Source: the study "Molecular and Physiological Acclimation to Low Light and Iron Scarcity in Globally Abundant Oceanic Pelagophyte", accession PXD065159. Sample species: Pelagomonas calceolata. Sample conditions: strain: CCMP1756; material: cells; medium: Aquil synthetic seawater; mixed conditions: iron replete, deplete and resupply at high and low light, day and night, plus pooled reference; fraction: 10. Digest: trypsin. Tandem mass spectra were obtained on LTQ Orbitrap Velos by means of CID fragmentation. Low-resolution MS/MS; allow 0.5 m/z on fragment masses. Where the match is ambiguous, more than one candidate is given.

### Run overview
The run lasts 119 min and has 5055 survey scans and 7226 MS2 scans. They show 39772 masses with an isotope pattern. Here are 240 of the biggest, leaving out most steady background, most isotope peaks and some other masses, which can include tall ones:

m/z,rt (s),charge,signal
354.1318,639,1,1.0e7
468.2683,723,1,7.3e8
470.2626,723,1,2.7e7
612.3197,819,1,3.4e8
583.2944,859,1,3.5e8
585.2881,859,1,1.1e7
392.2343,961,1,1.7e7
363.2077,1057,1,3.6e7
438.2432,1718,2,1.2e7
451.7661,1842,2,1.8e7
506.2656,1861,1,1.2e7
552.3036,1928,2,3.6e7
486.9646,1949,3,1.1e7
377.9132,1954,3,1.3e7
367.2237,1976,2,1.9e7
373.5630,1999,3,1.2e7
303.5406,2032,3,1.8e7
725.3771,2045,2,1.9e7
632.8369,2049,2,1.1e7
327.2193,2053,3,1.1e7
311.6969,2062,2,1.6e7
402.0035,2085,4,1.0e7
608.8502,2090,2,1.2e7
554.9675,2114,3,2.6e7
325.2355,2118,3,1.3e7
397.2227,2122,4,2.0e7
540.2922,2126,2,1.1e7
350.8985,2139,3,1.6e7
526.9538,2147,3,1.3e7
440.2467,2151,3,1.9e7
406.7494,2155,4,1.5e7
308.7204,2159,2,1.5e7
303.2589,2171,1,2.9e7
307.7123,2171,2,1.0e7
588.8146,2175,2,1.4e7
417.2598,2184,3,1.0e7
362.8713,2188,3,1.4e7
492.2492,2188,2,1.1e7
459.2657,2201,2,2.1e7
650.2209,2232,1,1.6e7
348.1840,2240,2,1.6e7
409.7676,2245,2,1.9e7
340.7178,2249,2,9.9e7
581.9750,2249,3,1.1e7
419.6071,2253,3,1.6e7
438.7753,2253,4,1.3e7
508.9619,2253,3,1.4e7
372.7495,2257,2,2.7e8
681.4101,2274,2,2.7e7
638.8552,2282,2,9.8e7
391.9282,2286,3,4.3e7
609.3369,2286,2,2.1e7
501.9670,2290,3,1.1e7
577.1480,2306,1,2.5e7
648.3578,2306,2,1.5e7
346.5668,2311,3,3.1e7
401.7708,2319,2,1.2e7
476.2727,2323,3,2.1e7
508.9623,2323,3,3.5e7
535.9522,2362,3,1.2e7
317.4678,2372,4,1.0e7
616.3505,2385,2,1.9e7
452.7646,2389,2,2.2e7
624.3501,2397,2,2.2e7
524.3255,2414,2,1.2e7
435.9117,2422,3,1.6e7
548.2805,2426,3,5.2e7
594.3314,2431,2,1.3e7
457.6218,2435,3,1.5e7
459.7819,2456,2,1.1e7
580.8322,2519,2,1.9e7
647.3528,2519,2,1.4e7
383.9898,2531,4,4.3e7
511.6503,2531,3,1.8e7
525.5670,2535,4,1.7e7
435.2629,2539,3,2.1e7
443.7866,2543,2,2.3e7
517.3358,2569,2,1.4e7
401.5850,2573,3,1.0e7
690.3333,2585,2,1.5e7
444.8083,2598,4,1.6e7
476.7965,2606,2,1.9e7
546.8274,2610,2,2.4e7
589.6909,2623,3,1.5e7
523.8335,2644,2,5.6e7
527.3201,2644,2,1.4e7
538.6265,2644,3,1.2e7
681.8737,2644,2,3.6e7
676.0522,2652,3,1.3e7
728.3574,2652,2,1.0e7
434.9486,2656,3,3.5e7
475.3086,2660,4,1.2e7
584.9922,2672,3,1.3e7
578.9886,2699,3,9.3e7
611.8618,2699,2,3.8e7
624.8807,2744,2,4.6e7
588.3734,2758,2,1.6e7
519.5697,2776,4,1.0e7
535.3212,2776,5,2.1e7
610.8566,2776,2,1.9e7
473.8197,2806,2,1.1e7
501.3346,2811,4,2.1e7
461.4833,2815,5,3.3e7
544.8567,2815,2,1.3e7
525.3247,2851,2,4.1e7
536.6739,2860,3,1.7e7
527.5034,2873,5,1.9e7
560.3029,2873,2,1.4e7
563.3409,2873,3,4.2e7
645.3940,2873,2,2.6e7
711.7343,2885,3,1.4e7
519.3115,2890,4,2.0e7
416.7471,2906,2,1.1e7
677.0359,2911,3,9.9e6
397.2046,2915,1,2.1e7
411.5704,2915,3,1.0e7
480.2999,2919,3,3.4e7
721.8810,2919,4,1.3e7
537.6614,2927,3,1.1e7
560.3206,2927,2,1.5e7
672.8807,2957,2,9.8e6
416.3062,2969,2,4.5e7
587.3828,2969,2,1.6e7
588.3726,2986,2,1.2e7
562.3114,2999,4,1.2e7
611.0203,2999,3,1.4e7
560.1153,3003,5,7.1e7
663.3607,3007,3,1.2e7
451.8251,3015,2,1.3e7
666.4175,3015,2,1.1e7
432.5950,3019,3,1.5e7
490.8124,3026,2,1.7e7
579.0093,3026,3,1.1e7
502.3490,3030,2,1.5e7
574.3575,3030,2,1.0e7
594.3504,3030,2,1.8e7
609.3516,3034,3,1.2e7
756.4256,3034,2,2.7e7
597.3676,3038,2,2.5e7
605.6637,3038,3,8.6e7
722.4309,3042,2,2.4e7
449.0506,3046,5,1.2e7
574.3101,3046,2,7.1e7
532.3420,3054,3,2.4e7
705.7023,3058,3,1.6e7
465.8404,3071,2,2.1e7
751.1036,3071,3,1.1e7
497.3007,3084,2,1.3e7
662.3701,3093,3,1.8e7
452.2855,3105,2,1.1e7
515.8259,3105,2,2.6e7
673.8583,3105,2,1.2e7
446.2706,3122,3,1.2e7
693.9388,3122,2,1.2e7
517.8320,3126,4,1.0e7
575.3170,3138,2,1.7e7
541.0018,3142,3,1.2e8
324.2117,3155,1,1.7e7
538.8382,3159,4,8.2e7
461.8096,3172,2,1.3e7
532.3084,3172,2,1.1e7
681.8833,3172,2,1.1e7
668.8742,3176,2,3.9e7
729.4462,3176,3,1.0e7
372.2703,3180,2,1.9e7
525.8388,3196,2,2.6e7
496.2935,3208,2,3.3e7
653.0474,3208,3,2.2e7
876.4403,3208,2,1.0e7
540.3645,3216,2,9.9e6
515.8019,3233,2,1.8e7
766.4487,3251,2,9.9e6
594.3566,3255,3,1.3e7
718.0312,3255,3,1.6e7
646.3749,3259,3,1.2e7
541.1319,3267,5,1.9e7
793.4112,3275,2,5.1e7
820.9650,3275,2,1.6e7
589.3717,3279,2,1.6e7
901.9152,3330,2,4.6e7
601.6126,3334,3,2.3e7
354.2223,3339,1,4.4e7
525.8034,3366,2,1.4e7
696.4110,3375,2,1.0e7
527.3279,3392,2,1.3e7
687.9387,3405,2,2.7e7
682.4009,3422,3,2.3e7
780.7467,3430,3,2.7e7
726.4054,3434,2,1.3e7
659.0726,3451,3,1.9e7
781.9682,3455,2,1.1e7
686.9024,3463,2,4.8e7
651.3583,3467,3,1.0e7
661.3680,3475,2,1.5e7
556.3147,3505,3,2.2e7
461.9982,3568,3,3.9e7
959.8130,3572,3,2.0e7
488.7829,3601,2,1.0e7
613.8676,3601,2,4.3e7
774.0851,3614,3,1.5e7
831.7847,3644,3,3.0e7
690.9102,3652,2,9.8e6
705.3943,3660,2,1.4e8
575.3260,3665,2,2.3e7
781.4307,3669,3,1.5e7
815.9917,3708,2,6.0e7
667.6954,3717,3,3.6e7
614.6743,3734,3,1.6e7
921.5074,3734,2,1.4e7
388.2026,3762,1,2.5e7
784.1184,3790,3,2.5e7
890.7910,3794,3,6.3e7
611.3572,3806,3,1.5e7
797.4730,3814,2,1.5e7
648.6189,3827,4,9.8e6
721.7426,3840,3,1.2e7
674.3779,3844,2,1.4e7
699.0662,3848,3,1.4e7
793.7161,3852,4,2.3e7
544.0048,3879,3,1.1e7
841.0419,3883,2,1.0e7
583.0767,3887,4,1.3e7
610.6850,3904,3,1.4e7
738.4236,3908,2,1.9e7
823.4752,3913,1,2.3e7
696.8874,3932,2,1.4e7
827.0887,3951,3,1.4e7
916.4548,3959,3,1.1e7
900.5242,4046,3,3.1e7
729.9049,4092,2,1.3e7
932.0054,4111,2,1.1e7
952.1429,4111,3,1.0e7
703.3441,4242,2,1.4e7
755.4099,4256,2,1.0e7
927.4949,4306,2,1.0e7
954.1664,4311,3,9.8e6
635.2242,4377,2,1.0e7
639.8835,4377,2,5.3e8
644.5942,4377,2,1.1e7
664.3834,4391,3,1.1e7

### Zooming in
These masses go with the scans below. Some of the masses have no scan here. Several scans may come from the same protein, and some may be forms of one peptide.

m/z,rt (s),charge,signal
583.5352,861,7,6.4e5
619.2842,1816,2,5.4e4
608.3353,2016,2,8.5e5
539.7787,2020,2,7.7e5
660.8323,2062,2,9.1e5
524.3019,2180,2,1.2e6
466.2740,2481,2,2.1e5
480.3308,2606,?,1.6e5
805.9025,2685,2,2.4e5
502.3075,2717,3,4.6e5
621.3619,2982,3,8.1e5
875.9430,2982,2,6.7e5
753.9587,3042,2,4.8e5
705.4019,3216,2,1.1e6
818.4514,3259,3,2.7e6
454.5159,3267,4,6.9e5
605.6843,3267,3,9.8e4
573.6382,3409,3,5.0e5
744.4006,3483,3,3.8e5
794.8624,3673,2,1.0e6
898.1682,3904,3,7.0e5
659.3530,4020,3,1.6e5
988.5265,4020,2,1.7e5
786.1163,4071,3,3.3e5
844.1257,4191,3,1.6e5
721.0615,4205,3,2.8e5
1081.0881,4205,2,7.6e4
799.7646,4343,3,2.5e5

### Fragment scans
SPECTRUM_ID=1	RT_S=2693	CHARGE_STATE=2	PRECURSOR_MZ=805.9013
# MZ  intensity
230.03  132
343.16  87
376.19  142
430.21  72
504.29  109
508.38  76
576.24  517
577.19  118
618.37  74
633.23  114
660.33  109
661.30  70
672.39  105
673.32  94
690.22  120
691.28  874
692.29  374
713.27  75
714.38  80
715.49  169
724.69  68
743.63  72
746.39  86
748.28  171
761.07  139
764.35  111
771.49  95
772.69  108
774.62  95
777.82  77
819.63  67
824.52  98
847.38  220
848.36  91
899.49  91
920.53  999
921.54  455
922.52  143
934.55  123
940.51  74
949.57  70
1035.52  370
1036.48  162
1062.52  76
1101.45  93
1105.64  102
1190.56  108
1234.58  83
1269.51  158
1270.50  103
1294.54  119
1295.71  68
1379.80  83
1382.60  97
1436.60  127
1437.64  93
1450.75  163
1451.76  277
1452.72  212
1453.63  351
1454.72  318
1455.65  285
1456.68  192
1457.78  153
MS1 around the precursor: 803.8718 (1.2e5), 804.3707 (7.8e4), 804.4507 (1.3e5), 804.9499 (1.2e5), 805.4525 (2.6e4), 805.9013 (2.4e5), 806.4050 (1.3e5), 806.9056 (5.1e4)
Fragment matches: 764.35 (y6) | 920.53 (y8) | 1035.52 (y9) | 1294.54 (y12) | 576.24 (b4) | 691.28 (b5) | 748.28 (b6) | 847.38 (b7) | 934.55 (b8) | 1062.52 (b9) | 1190.56 (b10) | 1436.60 (b12) | 660.33 (y5-NH3) | 746.39 (y6-H2O) | 376.19 (a2) | 577.19 (b4 isotope) | 692.29 (b5 isotope) | 848.36 (b7 isotope) | 921.54 (y8 isotope) | 1036.48 (y9 isotope) | 1295.71 (y12 isotope) | 1437.64 (b12 isotope)
Likeliest peptide: [TMT6plex]-SSGDDGVSQQFVR, very strong, 99%

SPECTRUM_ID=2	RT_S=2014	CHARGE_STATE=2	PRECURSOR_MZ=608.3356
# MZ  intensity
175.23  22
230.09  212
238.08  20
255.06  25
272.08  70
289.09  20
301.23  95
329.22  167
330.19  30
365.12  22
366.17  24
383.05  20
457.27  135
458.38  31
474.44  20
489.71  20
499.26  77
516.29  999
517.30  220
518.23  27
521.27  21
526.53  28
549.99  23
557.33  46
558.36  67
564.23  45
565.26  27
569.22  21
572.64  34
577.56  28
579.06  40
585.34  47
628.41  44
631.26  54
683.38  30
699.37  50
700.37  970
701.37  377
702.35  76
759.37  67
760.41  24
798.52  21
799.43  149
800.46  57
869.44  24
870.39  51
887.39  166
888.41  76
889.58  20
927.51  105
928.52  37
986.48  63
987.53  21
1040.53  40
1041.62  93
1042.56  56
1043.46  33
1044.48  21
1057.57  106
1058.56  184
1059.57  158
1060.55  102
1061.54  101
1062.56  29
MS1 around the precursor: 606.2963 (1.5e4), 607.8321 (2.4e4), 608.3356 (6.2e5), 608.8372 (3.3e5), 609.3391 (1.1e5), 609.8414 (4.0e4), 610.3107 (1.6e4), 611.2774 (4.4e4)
Fragment matches: 175.23 (y1) | 289.09 (y2) | 516.29 (y4) | 631.26 (y5) | 759.37 (y6) | 887.39 (y7) | 329.22 (b1) | 457.27 (b2) | 585.34 (b3) | 700.37 (b4) | 799.43 (b5) | 927.51 (b6) | 1041.62 (b7) | 272.08 (y2-NH3) | 499.26 (y4-NH3) | 869.44 (y7-H2O) | 870.39 (y7-NH3) | 683.38 (b4-NH3) | 301.23 (a1) | 557.33 (a3) | 458.38 (b2 isotope) | 517.30 (y4 isotope) | 701.37 (b4 isotope) | 760.41 (y6 isotope) | 800.46 (b5 isotope) | 888.41 (y7 isotope) | 928.52 (b6 isotope) | 1042.56 (b7 isotope)
Likeliest peptide: [TMT6plex]-VQQDVQNR, very strong, 99%

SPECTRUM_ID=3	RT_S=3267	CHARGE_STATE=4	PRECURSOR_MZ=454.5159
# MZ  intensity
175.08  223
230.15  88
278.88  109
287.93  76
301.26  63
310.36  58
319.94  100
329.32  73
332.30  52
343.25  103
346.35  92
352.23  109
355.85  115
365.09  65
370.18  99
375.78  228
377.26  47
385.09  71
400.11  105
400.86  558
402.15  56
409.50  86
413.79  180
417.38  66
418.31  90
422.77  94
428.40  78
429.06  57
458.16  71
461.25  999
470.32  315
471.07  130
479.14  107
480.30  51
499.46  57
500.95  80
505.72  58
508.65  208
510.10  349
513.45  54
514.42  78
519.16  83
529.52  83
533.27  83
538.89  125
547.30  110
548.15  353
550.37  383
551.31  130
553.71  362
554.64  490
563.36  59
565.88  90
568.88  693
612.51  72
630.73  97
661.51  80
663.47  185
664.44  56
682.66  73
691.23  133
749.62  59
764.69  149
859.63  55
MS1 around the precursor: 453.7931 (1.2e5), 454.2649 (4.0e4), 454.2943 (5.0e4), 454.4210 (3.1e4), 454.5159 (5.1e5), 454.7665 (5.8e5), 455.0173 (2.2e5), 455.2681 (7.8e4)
Fragment matches: 175.08 (y1) | 550.37 (y4) | 663.47 (y5) | 332.30 (y5++) | 859.63 (y7) | 508.65 (y8++) | 565.88 (y9++) | 630.73 (y10++) | 301.26 (b1) | 400.11 (b2) | 278.88 (b3++) | 343.25 (b4++) | 400.86 (b5++) | 479.14 (b6++) | 352.23 (b7+++) | 422.77 (b9+++) | 691.23 (b10++) | 461.25 (b10+++) | 764.69 (b11++) | 510.10 (b11+++) | 548.15 (b12+++) | 418.31 (y3-NH3) | 533.27 (y4-NH3) | 551.31 (y4 isotope) | 664.44 (y5 isotope)
Likeliest peptide: [TMT6plex]-AVREDRPVIDFLR, very strong, 98%

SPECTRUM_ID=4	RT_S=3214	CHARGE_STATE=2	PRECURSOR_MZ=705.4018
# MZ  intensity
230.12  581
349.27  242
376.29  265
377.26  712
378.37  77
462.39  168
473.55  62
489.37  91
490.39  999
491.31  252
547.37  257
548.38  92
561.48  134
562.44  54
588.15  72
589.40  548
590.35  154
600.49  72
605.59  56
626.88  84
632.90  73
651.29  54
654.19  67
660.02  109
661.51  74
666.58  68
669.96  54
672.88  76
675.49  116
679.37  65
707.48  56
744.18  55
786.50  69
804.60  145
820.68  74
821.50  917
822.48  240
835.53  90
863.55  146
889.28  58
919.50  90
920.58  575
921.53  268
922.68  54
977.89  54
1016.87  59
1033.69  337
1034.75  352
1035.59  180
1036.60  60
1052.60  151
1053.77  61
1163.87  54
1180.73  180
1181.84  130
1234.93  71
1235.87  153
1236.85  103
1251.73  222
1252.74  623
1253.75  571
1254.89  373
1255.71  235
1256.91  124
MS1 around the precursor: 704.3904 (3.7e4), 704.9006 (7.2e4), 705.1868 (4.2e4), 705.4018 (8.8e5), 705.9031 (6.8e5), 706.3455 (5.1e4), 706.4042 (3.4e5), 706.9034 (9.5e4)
Fragment matches: 376.29 (y1) | 547.37 (y3) | 707.48 (y4) | 821.50 (y5) | 920.58 (y6) | 1033.69 (y7) | 377.26 (b1) | 589.40 (b3) | 863.55 (b5) | 1034.75 (b7) | 349.27 (a1) | 462.39 (a2) | 561.48 (a3) | 675.49 (a4) | 835.53 (a5) | 490.39 (y2 or b2) | 378.37 (b1 isotope) | 548.38 (y3 isotope) | 590.35 (b3 isotope) | 822.48 (y5 isotope) | 921.53 (y6 isotope) | 1035.59 (b7 isotope)
Likeliest peptide: [TMT6plex]-FLVNC[Carbamidomethyl]GNK[TMT6plex], very strong, 99%

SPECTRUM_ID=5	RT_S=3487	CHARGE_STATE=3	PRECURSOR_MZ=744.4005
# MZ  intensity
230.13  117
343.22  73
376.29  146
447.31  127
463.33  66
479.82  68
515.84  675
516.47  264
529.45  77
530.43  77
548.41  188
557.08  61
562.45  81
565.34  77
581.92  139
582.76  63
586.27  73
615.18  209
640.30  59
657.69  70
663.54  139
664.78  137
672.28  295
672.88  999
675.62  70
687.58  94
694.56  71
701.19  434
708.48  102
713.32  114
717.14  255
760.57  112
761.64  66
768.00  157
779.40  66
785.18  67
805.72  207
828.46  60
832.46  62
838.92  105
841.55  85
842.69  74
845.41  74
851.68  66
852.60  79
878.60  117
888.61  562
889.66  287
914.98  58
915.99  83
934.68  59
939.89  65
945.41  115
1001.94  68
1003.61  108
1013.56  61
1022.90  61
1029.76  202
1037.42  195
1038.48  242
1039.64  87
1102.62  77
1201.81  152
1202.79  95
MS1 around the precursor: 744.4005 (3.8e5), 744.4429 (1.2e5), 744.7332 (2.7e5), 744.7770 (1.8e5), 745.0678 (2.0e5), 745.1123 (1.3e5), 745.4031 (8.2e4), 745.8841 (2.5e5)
Fragment matches: 663.54 (y5) | 760.57 (y6) | 888.61 (y8) | 1003.61 (y9) | 1102.62 (y10) | 1201.81 (y11) | 529.45 (b3) | 515.84 (b7++) | 615.18 (b9++) | 672.28 (b10++) | 701.19 (b11++) | 785.18 (b13++) | 841.55 (b14++) | 1013.56 (b7-NH3) | 761.64 (y6 isotope) | 889.66 (y8 isotope) | 1202.79 (y11 isotope)
Likeliest peptide: [TMT6plex]-AVERETDVVDGAPLFVER, very strong, 99%

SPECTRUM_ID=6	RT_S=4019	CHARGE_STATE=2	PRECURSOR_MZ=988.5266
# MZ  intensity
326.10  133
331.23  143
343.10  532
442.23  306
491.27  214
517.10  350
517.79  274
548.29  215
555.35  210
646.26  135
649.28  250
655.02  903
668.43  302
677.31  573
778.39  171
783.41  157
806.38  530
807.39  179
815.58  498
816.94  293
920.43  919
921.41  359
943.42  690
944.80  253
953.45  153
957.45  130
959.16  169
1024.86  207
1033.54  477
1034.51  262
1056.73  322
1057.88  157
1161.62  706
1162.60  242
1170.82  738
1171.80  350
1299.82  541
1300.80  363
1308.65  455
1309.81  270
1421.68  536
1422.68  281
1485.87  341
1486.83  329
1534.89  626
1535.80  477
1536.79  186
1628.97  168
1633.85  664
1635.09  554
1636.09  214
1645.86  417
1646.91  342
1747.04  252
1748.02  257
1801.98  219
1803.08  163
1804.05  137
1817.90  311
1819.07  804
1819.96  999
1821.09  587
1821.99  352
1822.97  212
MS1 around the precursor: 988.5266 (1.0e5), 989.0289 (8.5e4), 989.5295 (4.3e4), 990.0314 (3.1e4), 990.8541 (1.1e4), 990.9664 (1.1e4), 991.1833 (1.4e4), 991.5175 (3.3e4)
Fragment matches: 343.10 (y3) | 442.23 (y4) | 555.35 (y5) | 668.43 (y6) | 815.58 (y7) | 943.42 (y8) | 1056.73 (y9) | 1170.82 (y10) | 1299.82 (y11) | 1485.87 (y13) | 1645.86 (y14) | 331.23 (b1) | 491.27 (b2) | 548.29 (b3) | 677.31 (b4) | 806.38 (b5) | 920.43 (b6) | 1033.54 (b7) | 1161.62 (b8) | 1308.65 (b9) | 1421.68 (b10) | 1534.89 (b11) | 1633.85 (b12) | 1801.98 (b14) | 649.28 (a4) | 778.39 (a5) | 807.39 (b5 isotope) | 921.41 (b6 isotope) | 1034.51 (b7 isotope) | 1057.88 (y9 isotope) | 1162.60 (b8 isotope) | 1171.80 (y10 isotope) | 1300.80 (y11 isotope) | 1309.81 (b9 isotope) | 1422.68 (b10 isotope) | 1486.83 (y13 isotope) | 1535.80 (b11 isotope) | 1646.91 (y14 isotope) | 1803.08 (b14 isotope)
Likeliest peptide: [TMT6plex]-TC[Carbamidomethyl]GEENLQFLLVPAR, very strong, 99%

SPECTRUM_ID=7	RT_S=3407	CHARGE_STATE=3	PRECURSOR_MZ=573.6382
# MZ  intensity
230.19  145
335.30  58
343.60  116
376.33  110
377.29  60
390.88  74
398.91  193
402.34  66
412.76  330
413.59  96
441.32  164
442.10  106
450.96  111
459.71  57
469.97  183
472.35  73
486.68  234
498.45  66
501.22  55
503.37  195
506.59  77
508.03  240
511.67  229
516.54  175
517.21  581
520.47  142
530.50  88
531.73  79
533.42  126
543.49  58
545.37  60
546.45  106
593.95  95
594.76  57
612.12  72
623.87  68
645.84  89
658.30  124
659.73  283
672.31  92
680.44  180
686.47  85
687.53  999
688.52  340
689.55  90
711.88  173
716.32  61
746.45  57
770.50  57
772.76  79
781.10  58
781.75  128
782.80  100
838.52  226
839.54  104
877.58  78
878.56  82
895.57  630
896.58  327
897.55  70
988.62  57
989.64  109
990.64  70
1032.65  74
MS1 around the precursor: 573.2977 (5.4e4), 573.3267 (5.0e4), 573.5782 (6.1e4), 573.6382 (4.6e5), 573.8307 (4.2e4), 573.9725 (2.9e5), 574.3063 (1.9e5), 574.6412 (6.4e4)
Fragment matches: 402.34 (y3) | 533.42 (y4) | 680.44 (y5) | 838.52 (y7) | 895.57 (y8) | 1032.65 (y9) | 517.21 (y9++) | 503.37 (b2) | 687.53 (b4) | 412.76 (b5++) | 441.32 (b6++) | 469.97 (b7++) | 520.47 (b8++) | 593.95 (b9++) | 659.73 (b10++) | 877.58 (y8-H2O) | 878.56 (y8-NH3) | 508.03 (y9-H2O++) | 546.45 (a3) | 688.52 (b4 isotope) | 839.54 (y7 isotope) | 896.58 (y8 isotope)
Likeliest peptide: [TMT6plex]-LC[Carbamidomethyl]AIHGGTFMLNR, very strong, 99%

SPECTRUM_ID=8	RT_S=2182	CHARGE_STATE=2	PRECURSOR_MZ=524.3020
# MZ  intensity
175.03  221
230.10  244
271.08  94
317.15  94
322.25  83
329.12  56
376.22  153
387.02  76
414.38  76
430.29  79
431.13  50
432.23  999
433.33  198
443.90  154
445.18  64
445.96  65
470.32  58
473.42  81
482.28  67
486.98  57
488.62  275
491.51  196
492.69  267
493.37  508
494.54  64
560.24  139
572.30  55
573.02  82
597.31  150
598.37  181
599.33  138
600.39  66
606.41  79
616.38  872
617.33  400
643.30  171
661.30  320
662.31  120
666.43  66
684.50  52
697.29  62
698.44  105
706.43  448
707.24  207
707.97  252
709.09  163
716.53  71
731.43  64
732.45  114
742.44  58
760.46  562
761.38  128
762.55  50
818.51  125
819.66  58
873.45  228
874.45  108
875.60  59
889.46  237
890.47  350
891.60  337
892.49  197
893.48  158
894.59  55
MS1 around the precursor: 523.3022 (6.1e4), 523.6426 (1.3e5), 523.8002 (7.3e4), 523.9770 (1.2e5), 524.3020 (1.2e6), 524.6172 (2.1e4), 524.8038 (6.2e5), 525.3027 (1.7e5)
Fragment matches: 175.03 (y1) | 616.38 (y5) | 731.43 (y6) | 317.15 (b1) | 432.23 (b2) | 560.24 (b3) | 661.30 (b4) | 760.46 (b5) | 873.45 (b6) | 470.32 (y4-H2O) | 598.37 (y5-H2O) | 643.30 (b4-H2O) | 742.44 (b5-H2O) | 732.45 (a5) | 433.33 (b2 isotope) | 617.33 (y5 isotope) | 662.31 (b4 isotope) | 761.38 (b5 isotope) | 874.45 (b6 isotope)
Likeliest peptide: [TMT6plex]-SDQTVIR, very strong, 99%

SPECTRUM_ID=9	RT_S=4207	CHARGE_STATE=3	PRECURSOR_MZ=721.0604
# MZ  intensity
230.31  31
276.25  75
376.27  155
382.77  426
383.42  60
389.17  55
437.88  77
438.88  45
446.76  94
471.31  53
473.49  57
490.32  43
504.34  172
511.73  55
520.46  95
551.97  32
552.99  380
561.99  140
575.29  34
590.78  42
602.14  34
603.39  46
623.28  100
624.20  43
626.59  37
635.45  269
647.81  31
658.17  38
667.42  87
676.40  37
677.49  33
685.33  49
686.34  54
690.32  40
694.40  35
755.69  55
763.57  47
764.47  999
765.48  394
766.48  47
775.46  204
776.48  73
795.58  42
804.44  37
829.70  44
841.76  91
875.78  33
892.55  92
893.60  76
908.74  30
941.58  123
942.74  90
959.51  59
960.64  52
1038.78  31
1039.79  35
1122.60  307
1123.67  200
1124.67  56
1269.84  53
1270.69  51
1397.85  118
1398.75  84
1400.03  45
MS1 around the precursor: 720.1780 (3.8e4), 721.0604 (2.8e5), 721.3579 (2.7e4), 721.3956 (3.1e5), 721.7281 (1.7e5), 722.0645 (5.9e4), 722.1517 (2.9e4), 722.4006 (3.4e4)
Fragment matches: 376.27 (y1) | 504.34 (y2) | 667.42 (y3) | 764.47 (y4) | 382.77 (y4++) | 892.55 (y5) | 446.76 (y5++) | 520.46 (y6++) | 490.32 (b2) | 603.39 (b3) | 775.46 (b5) | 959.51 (b7) | 1122.60 (b8) | 561.99 (b8++) | 635.45 (b9++) | 1397.85 (b10) | 941.58 (b7-H2O) | 471.31 (b7-H2O++) | 552.99 (b8-H2O++) | 765.48 (y4 isotope) | 776.48 (b5 isotope) | 942.74 (b7-H2O isotope) | 1123.67 (b8 isotope) | 1398.75 (b10 isotope)
Likeliest peptide: [TMT6plex]-IFIGDPSYFQPYQK[TMT6plex], very strong, 99%

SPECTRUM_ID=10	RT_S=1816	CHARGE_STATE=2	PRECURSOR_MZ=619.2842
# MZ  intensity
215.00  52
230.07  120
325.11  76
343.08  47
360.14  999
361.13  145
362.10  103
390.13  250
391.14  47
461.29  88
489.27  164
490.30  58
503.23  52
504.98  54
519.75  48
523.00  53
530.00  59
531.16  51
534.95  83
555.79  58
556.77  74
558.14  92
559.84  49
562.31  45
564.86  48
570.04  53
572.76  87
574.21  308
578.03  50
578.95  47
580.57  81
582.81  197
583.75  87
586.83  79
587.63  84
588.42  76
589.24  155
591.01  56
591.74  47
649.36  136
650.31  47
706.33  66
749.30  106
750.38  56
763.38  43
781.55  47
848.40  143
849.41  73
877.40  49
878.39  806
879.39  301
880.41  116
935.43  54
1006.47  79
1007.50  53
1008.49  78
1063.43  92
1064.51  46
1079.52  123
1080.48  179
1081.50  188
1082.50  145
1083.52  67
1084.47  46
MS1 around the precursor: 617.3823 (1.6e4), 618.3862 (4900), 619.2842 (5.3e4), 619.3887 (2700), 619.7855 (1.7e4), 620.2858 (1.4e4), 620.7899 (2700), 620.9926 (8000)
Fragment matches: 360.14 (y4) | 589.24 (y7) | 749.30 (y8) | 848.40 (y9) | 390.13 (b1) | 489.27 (b2) | 649.36 (b3) | 706.33 (b4) | 763.38 (b5) | 878.39 (b6) | 935.43 (b7) | 1006.47 (b8) | 1063.43 (b9) | 343.08 (y4-NH3) | 461.29 (a2) | 361.13 (y4 isotope) | 391.14 (b1 isotope) | 490.30 (b2 isotope) | 650.31 (b3 isotope) | 750.38 (y8 isotope) | 849.41 (y9 isotope) | 879.39 (b6 isotope) | 1007.50 (b8 isotope) | 1064.51 (b9 isotope)
Likeliest peptide: [TMT6plex]-C[Carbamidomethyl]VC[Carbamidomethyl]GGDGAGR, very strong, 99%

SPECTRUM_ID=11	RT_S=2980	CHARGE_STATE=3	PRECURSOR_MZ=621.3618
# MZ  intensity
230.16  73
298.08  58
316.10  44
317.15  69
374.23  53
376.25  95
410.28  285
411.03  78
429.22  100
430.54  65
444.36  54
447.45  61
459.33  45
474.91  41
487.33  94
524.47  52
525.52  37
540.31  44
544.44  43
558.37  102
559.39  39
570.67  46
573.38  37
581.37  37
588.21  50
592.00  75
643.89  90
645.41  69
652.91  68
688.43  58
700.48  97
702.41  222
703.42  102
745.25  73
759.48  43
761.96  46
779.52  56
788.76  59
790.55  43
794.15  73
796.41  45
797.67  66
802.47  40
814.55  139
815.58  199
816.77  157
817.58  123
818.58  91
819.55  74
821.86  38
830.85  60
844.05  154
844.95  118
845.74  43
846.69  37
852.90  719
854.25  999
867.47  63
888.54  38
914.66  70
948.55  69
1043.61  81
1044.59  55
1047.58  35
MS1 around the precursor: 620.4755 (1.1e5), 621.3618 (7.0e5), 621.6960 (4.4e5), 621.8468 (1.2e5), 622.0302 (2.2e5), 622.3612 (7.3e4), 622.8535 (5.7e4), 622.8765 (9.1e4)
Fragment matches: 410.28 (y5++) | 948.55 (y6) | 1047.58 (y7) | 524.47 (y7++) | 652.91 (y10++) | 688.43 (y11++) | 374.23 (b2) | 487.33 (b3) | 558.37 (b4) | 645.41 (b5) | 702.41 (b6) | 815.58 (b7) | 914.66 (b8) | 1043.61 (b9) | 794.15 (b12++) | 802.47 (y5-NH3) | 643.89 (y10-H2O++) | 540.31 (b4-H2O) | 559.39 (b4 isotope) | 703.42 (b6 isotope) | 1044.59 (b9 isotope)
Likeliest peptide: [TMT6plex]-GSLASGLVEGEK[TMT6plex]TR, very strong, 99%

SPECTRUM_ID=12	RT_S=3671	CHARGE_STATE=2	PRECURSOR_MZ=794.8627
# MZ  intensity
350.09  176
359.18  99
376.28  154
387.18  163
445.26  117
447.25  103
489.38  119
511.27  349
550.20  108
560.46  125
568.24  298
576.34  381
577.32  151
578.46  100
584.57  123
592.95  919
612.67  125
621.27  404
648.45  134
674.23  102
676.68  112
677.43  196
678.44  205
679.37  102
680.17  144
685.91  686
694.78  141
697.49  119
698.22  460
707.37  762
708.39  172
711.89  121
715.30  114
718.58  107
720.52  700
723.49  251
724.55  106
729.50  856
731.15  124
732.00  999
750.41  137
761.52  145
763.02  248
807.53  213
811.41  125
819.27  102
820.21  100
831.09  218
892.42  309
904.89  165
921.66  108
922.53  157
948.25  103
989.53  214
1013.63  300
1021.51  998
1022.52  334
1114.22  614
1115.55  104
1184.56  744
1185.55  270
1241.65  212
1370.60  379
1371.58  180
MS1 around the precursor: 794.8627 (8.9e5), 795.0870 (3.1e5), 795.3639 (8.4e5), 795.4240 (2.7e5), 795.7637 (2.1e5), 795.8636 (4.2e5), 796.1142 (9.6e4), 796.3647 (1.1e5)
Fragment matches: 568.24 (y5) | 811.41 (y7) | 1013.63 (y9) | 445.26 (b3) | 576.34 (b4) | 707.37 (b5) | 892.42 (b7) | 1021.51 (b8) | 1184.56 (b9) | 1241.65 (b10) | 1370.60 (b11) | 387.18 (y4-H2O) | 750.41 (a6) | 577.32 (b4 isotope) | 708.39 (b5 isotope) | 1022.52 (b8 isotope) | 1185.55 (b9 isotope) | 1371.58 (b11 isotope)
Likeliest peptide: [TMT6plex]-GSAMMANEYGESL, very strong, 99%

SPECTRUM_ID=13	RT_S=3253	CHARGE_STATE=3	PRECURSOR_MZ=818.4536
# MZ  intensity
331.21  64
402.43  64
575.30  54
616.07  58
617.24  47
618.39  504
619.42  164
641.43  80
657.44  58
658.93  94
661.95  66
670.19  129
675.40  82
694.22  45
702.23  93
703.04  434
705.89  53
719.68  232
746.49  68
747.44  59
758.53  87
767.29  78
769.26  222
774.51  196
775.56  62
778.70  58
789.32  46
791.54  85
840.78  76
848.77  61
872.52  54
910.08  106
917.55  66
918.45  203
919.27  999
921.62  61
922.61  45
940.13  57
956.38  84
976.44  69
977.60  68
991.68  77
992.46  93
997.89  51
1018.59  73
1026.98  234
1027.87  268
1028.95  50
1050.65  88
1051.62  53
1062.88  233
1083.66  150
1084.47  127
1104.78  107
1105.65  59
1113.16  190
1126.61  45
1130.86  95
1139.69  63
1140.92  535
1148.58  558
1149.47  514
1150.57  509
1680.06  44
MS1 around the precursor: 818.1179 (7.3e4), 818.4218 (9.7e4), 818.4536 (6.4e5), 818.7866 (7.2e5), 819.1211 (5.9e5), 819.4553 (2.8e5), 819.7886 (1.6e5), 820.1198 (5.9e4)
Fragment matches: 758.53 (y7) | 872.52 (y8) | 658.93 (y10++) | 702.23 (y11++) | 767.29 (y12++) | 1680.06 (y13) | 840.78 (y13++) | 918.45 (y15++) | 331.21 (b1) | 402.43 (b2) | 618.39 (b4) | 675.40 (b5) | 774.51 (b6) | 921.62 (b7) | 1050.65 (b8) | 791.54 (b11++) | 848.77 (b12++) | 956.38 (b14++) | 991.68 (b15++) | 1083.66 (b17++) | 746.49 (a6) | 1026.98 (b16++ or y17++) | 619.42 (b4 isotope) | 775.56 (b6 isotope) | 922.61 (b7 isotope) | 1051.62 (b8 isotope)
Likeliest peptide: [TMT6plex]-TATDGVFESSK[TMT6plex]NTNAALLR, very strong, 99%

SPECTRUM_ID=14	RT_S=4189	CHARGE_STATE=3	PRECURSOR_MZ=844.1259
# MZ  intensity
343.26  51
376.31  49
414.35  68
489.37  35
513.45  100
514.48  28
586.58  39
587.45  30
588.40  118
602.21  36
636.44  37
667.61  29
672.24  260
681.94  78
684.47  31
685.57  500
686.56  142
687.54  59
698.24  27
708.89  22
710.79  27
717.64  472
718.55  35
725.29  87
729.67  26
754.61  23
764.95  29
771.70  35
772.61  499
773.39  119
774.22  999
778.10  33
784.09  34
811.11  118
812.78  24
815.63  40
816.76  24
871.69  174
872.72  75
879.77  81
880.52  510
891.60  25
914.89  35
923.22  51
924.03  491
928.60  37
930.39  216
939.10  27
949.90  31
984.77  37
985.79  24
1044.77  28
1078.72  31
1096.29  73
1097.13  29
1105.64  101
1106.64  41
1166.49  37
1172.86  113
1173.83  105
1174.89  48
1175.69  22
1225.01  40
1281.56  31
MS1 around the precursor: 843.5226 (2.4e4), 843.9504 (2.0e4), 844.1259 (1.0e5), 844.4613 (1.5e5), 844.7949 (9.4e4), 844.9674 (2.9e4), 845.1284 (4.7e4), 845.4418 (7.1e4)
Fragment matches: 376.31 (y1) | 489.37 (y2) | 588.40 (y3) | 685.57 (y4) | 772.61 (y5) | 871.69 (y6) | 984.77 (y7) | 586.58 (b4) | 1105.64 (b8) | 681.94 (b10++) | 717.64 (b11++) | 774.22 (b12++) | 879.77 (b14++) | 754.61 (y5-H2O) | 764.95 (b12-H2O++) | 686.56 (y4 isotope) | 872.72 (y6 isotope) | 985.79 (y7 isotope) | 1106.64 (b8 isotope)
Likeliest peptide: [TMT6plex]-TLAAC[Carbamidomethyl]EDDPC[Carbamidomethyl]ALLVSPVLK[TMT6plex], very strong, 99%

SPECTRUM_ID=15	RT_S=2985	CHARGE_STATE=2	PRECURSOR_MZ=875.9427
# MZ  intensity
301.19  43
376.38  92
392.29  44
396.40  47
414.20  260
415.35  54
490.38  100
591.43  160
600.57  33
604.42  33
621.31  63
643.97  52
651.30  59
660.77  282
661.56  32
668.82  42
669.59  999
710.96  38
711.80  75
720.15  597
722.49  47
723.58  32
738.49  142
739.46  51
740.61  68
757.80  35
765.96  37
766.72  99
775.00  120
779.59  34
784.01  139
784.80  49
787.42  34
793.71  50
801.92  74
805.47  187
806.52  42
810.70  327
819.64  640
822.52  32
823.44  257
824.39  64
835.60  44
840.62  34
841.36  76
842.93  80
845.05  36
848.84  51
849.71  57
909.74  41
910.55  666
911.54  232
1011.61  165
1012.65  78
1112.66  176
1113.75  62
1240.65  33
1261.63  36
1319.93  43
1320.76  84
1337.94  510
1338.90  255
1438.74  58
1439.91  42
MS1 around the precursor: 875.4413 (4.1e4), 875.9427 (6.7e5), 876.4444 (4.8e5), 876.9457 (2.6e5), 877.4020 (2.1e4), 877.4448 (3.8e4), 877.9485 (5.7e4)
Fragment matches: 376.38 (y1) | 490.38 (y2) | 591.43 (y3) | 738.49 (y4) | 910.55 (y6) | 1011.61 (y7) | 1112.66 (y8) | 1240.65 (y9) | 1337.94 (y10) | 669.59 (y10++) | 1438.74 (y11) | 720.15 (y11++) | 784.01 (y12++) | 819.64 (y13++) | 414.20 (b4) | 841.36 (b8) | 1261.63 (b12) | 835.60 (y5-H2O) | 1320.76 (y10-NH3) | 775.00 (y12-H2O++) | 810.70 (y13-H2O++) | 396.40 (b4-H2O) | 621.31 (b6-H2O) | 722.49 (b7-H2O) | 823.44 (b8-H2O) | 415.35 (b4 isotope) | 739.46 (y4 isotope) | 911.54 (y6 isotope) | 1012.65 (y7 isotope) | 1113.75 (y8 isotope) | 1338.90 (y10 isotope) | 1439.91 (y11 isotope)
Likeliest peptide: [Acetyl]-AAQTPQTTGDFTNK[TMT6plex], very strong, 99%

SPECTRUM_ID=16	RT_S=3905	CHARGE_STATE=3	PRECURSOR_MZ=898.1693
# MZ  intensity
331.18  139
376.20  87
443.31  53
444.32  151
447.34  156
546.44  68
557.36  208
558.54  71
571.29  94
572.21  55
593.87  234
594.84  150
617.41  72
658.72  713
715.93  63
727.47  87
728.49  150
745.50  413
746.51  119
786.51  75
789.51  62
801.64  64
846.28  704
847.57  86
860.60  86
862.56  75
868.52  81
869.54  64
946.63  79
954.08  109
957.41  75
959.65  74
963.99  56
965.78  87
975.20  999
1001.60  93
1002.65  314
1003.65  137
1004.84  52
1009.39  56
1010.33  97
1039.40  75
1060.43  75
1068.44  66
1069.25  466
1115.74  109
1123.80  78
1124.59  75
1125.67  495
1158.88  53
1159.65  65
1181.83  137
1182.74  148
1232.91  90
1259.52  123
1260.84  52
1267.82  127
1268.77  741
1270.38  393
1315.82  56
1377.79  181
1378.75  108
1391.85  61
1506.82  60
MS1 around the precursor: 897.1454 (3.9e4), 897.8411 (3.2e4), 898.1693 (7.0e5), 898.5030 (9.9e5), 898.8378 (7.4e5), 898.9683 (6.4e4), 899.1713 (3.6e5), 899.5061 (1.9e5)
Fragment matches: 376.20 (y1) | 447.34 (y2) | 546.44 (y3) | 617.41 (y4) | 745.50 (y5) | 860.60 (y6) | 959.65 (y7) | 1115.74 (y8) | 593.87 (y9++) | 1315.82 (y10) | 658.72 (y10++) | 715.93 (y11++) | 846.28 (y13++) | 954.08 (y15++) | 1181.83 (y19++) | 331.18 (b1) | 444.32 (b2) | 557.36 (b3) | 786.51 (b5) | 1002.65 (b7) | 1377.79 (b10) | 1506.82 (b11) | 1123.80 (b18++) | 727.47 (y5-H2O) | 728.49 (y5-NH3) | 965.78 (b15-H2O++) | 558.54 (b3 isotope) | 746.51 (y5 isotope) | 1003.65 (b7 isotope) | 1378.75 (b10 isotope)
Likeliest peptide: [TMT6plex]-TILTQTDIFDEARVDQAVAK[TMT6plex], very strong, 99%

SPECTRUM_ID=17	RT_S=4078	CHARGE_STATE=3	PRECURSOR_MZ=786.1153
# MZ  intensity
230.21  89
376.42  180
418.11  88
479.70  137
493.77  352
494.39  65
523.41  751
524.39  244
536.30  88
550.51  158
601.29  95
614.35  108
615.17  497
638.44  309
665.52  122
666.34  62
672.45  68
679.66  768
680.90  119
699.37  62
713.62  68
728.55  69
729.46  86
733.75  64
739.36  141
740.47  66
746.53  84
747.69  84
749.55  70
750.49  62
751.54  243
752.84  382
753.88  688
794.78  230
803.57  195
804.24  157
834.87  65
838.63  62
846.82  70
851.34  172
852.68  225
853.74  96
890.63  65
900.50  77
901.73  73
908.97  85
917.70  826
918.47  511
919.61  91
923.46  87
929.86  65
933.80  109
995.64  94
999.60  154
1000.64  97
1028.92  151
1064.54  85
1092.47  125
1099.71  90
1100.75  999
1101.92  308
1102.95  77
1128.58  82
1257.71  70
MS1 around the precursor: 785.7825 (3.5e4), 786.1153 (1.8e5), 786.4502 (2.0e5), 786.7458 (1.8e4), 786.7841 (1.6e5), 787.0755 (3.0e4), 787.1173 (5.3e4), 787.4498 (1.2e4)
Fragment matches: 523.41 (y2) | 638.44 (y3) | 751.54 (y4) | 852.68 (y5) | 999.60 (y6) | 1128.58 (y7) | 1257.71 (y8) | 1028.92 (y13++) | 493.77 (b5++) | 1099.71 (b6) | 550.51 (b6++) | 615.17 (b7++) | 679.66 (b8++) | 752.84 (b9++) | 803.57 (b10++) | 917.70 (b12++) | 376.42 (y1 or y4++) | 524.39 (y2 isotope) | 853.74 (y5 isotope) | 1000.64 (y6 isotope)
Likeliest peptide: [TMT6plex]-AAQK[TMT6plex]EIEEFTLDFK[TMT6plex], very strong, 99%

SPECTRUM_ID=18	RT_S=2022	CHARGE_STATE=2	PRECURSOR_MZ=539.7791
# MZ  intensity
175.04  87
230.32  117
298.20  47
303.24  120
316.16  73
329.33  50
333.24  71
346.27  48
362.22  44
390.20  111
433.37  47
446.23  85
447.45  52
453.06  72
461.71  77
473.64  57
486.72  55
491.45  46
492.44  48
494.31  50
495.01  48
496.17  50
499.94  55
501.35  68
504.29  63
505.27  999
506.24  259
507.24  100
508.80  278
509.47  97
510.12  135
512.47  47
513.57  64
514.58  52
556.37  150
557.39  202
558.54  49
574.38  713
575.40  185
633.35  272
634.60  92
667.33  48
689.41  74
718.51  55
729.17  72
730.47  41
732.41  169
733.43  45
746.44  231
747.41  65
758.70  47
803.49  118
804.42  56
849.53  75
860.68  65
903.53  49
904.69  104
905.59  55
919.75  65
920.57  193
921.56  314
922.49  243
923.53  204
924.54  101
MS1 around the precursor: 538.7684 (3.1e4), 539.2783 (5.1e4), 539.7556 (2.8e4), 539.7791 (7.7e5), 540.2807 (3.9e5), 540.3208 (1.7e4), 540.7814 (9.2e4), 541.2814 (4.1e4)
Fragment matches: 175.04 (y1) | 333.24 (y3) | 446.23 (y4) | 574.38 (y5) | 689.41 (y6) | 390.20 (b1) | 505.27 (b2) | 633.35 (b3) | 746.44 (b4) | 803.49 (b5) | 316.16 (y3-NH3) | 556.37 (y5-H2O) | 557.39 (y5-NH3) | 362.22 (a1) | 506.24 (b2 isotope) | 558.54 (y5-NH3 isotope) | 575.40 (y5 isotope) | 747.41 (b4 isotope) | 804.42 (b5 isotope)
Likeliest peptide: [TMT6plex]-C[Carbamidomethyl]DQIGTR, very strong, 99%

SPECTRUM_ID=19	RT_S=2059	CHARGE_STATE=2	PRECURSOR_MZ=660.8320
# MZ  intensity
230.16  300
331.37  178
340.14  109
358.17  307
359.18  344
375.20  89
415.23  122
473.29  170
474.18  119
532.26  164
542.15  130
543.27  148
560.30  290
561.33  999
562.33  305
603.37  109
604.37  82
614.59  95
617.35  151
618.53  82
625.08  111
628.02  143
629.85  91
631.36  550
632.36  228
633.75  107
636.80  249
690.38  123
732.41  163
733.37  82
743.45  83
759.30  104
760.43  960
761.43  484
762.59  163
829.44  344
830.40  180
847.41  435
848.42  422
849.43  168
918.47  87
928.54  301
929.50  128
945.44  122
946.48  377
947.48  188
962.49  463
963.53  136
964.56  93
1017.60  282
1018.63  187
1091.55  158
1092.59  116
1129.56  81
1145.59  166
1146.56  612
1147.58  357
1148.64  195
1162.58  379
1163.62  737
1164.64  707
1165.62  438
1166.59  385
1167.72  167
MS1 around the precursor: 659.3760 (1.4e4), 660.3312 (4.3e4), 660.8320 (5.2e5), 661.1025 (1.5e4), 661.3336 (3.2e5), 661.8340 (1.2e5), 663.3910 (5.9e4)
Fragment matches: 375.20 (y3) | 561.33 (y5) | 690.38 (y6) | 761.43 (y7) | 848.42 (y8) | 962.49 (y9) | 359.18 (b1) | 473.29 (b2) | 560.30 (b3) | 631.36 (b4) | 760.43 (b5) | 847.41 (b6) | 946.48 (b7) | 1017.60 (b8) | 1146.56 (b9) | 945.44 (y9-NH3) | 829.44 (b6-H2O) | 1129.56 (b9-NH3) | 331.37 (a1) | 532.26 (a3) | 603.37 (a4) | 732.41 (a5) | 918.47 (a7) | 543.27 (b3-NH3 or y5-H2O) | 743.45 (b5-NH3 or y7-H2O) | 562.33 (y5 isotope) | 632.36 (b4 isotope) | 762.59 (y7 isotope) | 849.43 (y8 isotope) | 947.48 (b7 isotope) | 963.53 (y9 isotope) | 1018.63 (b8 isotope) | 1147.58 (b9 isotope)
Likeliest peptide: [TMT6plex]-ENSAESVAER, very strong, 99%

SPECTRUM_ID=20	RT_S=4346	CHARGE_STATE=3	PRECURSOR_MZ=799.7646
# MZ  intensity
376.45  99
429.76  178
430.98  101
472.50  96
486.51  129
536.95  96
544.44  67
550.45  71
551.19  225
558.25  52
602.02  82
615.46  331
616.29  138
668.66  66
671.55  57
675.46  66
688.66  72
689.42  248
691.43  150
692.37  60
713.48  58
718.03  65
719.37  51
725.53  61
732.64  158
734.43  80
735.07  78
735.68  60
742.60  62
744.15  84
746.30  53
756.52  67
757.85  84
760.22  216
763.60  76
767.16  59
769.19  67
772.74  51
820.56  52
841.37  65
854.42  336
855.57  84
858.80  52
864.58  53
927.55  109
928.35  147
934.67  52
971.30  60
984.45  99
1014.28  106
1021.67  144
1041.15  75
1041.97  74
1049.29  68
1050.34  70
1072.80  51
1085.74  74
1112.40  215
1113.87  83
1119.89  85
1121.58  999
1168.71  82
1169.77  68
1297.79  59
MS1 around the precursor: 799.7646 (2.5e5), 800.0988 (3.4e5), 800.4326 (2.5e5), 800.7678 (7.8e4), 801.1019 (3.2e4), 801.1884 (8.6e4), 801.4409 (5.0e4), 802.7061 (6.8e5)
Fragment matches: 544.44 (y5) | 691.43 (y6) | 820.56 (y7) | 934.67 (y8) | 1021.67 (y9) | 1168.71 (y10) | 1297.79 (y11) | 1049.29 (y16++) | 429.76 (b4++) | 486.51 (b5++) | 551.19 (b6++) | 615.46 (b7++) | 732.64 (b9++) | 854.42 (b11++) | 927.55 (b12++) | 984.45 (b13++) | 1041.15 (b14++) | 1112.40 (b16++) | 692.37 (y6 isotope) | 1169.77 (y10 isotope)
Likeliest peptide: [TMT6plex]-AAK[TMT6plex]EIEEFSNEFLNAAR, very strong, 99%

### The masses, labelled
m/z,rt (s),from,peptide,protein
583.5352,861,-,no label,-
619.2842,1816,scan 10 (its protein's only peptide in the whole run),[TMT6plex]-C[Carbamidomethyl]VC[Carbamidomethyl]GGDGAGR,Uncharacterized protein (A0A8J2SH93) (rests on one peptide)
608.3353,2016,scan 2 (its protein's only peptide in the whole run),[TMT6plex]-VQQDVQNR,Lon N-terminal domain-containing protein (A0A8J2SZM8) (rests on one peptide)
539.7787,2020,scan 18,[TMT6plex]-C[Carbamidomethyl]DQIGTR,Peptidase M16C associated domain-containing protein (A0A7S3ZKN1)
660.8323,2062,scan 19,[TMT6plex]-ENSAESVAER,Peptidase M16C associated domain-containing protein (A0A7S3ZKN1)
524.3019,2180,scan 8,[TMT6plex]-SDQTVIR,Calmodulin (A0A8J2X0P9)
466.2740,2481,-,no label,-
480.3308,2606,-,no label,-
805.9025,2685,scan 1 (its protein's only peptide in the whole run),[TMT6plex]-SSGDDGVSQQFVR,EF-hand domain-containing protein (A0A8J2T2K7) (rests on one peptide)
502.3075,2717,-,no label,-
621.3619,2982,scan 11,[TMT6plex]-GSLASGLVEGEK[TMT6plex]TR,Peptidase M16C associated domain-containing protein (A0A7S3ZKN1)
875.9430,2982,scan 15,[Acetyl]-AAQTPQTTGDFTNK[TMT6plex],Methyltransferase type 11 domain-containing protein (A0A8J2X0P3)
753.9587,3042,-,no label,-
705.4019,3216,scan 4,[TMT6plex]-FLVNC[Carbamidomethyl]GNK[TMT6plex],Calmodulin (A0A8J2X0P9)
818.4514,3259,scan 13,[TMT6plex]-TATDGVFESSK[TMT6plex]NTNAALLR,Methyltransferase type 11 domain-containing protein (A0A8J2X0P3)
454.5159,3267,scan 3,[TMT6plex]-AVREDRPVIDFLR,Calmodulin (A0A8J2X0P9)
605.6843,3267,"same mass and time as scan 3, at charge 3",[TMT6plex]-AVREDRPVIDFLR,Calmodulin (A0A8J2X0P9)
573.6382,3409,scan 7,[TMT6plex]-LC[Carbamidomethyl]AIHGGTFMLNR,Rab GDP dissociation inhibitor (A0A7S4E7S1)
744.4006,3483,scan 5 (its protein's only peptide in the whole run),[TMT6plex]-AVERETDVVDGAPLFVER,Small ribosomal subunit protein mS29 (A0A8J2SJ46) (rests on one peptide)
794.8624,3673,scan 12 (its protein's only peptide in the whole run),[TMT6plex]-GSAMMANEYGESL,Uncharacterized protein (A0A7S3ZV99) (rests on one peptide)
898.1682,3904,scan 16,[TMT6plex]-TILTQTDIFDEARVDQAVAK[TMT6plex],Peptidase M16C associated domain-containing protein (A0A7S3ZKN1)
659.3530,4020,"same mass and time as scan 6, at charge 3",[TMT6plex]-TC[Carbamidomethyl]GEENLQFLLVPAR,Calmodulin (A0A8J2X0P9)
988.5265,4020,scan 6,[TMT6plex]-TC[Carbamidomethyl]GEENLQFLLVPAR,Calmodulin (A0A8J2X0P9)
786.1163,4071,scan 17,[TMT6plex]-AAQK[TMT6plex]EIEEFTLDFK[TMT6plex],Calmodulin (A0A8J2X0P9)
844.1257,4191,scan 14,[TMT6plex]-TLAAC[Carbamidomethyl]EDDPC[Carbamidomethyl]ALLVSPVLK[TMT6plex],Peptidase M16C associated domain-containing protein (A0A7S3ZKN1)
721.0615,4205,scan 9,[TMT6plex]-IFIGDPSYFQPYQK[TMT6plex],Rab GDP dissociation inhibitor (A0A7S4E7S1)
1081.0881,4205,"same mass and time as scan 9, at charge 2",[TMT6plex]-IFIGDPSYFQPYQK[TMT6plex],Rab GDP dissociation inhibitor (A0A7S4E7S1)
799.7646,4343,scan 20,[TMT6plex]-AAK[TMT6plex]EIEEFSNEFLNAAR,Calmodulin (A0A8J2X0P9)

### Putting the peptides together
- Scans 3, 4, 6, 8, 17 and 20: 6 peptides of Calmodulin (PECAL_4P26370, A0A8J2X0P9). These scans cover residues 1204-1210, 1323-1330, 3459-3472, 3973-3987, 4818-4834 and 8215-8227 of its 8594 residues.
- Scans 7 and 9: 2 peptides of Rab GDP dissociation inhibitor (PCAL00307_LOCUS10979, A0A7S4E7S1). These scans cover residues 287-299 and 326-339 of its 550 residues.
- Scans 11, 14, 16, 18 and 19: 5 peptides of Peptidase M16C associated domain-containing protein (PCAL00307_LOCUS1734, A0A7S3ZKN1). These scans cover residues 279-288, 505-523, 774-793, 912-918 and 1049-1062 of its 1185 residues.
- Scans 13 and 15: 2 peptides of Methyltransferase type 11 domain-containing protein (PECAL_4P10740, A0A8J2X0P3). These scans cover residues 2-15 and 57-75 of its 307 residues.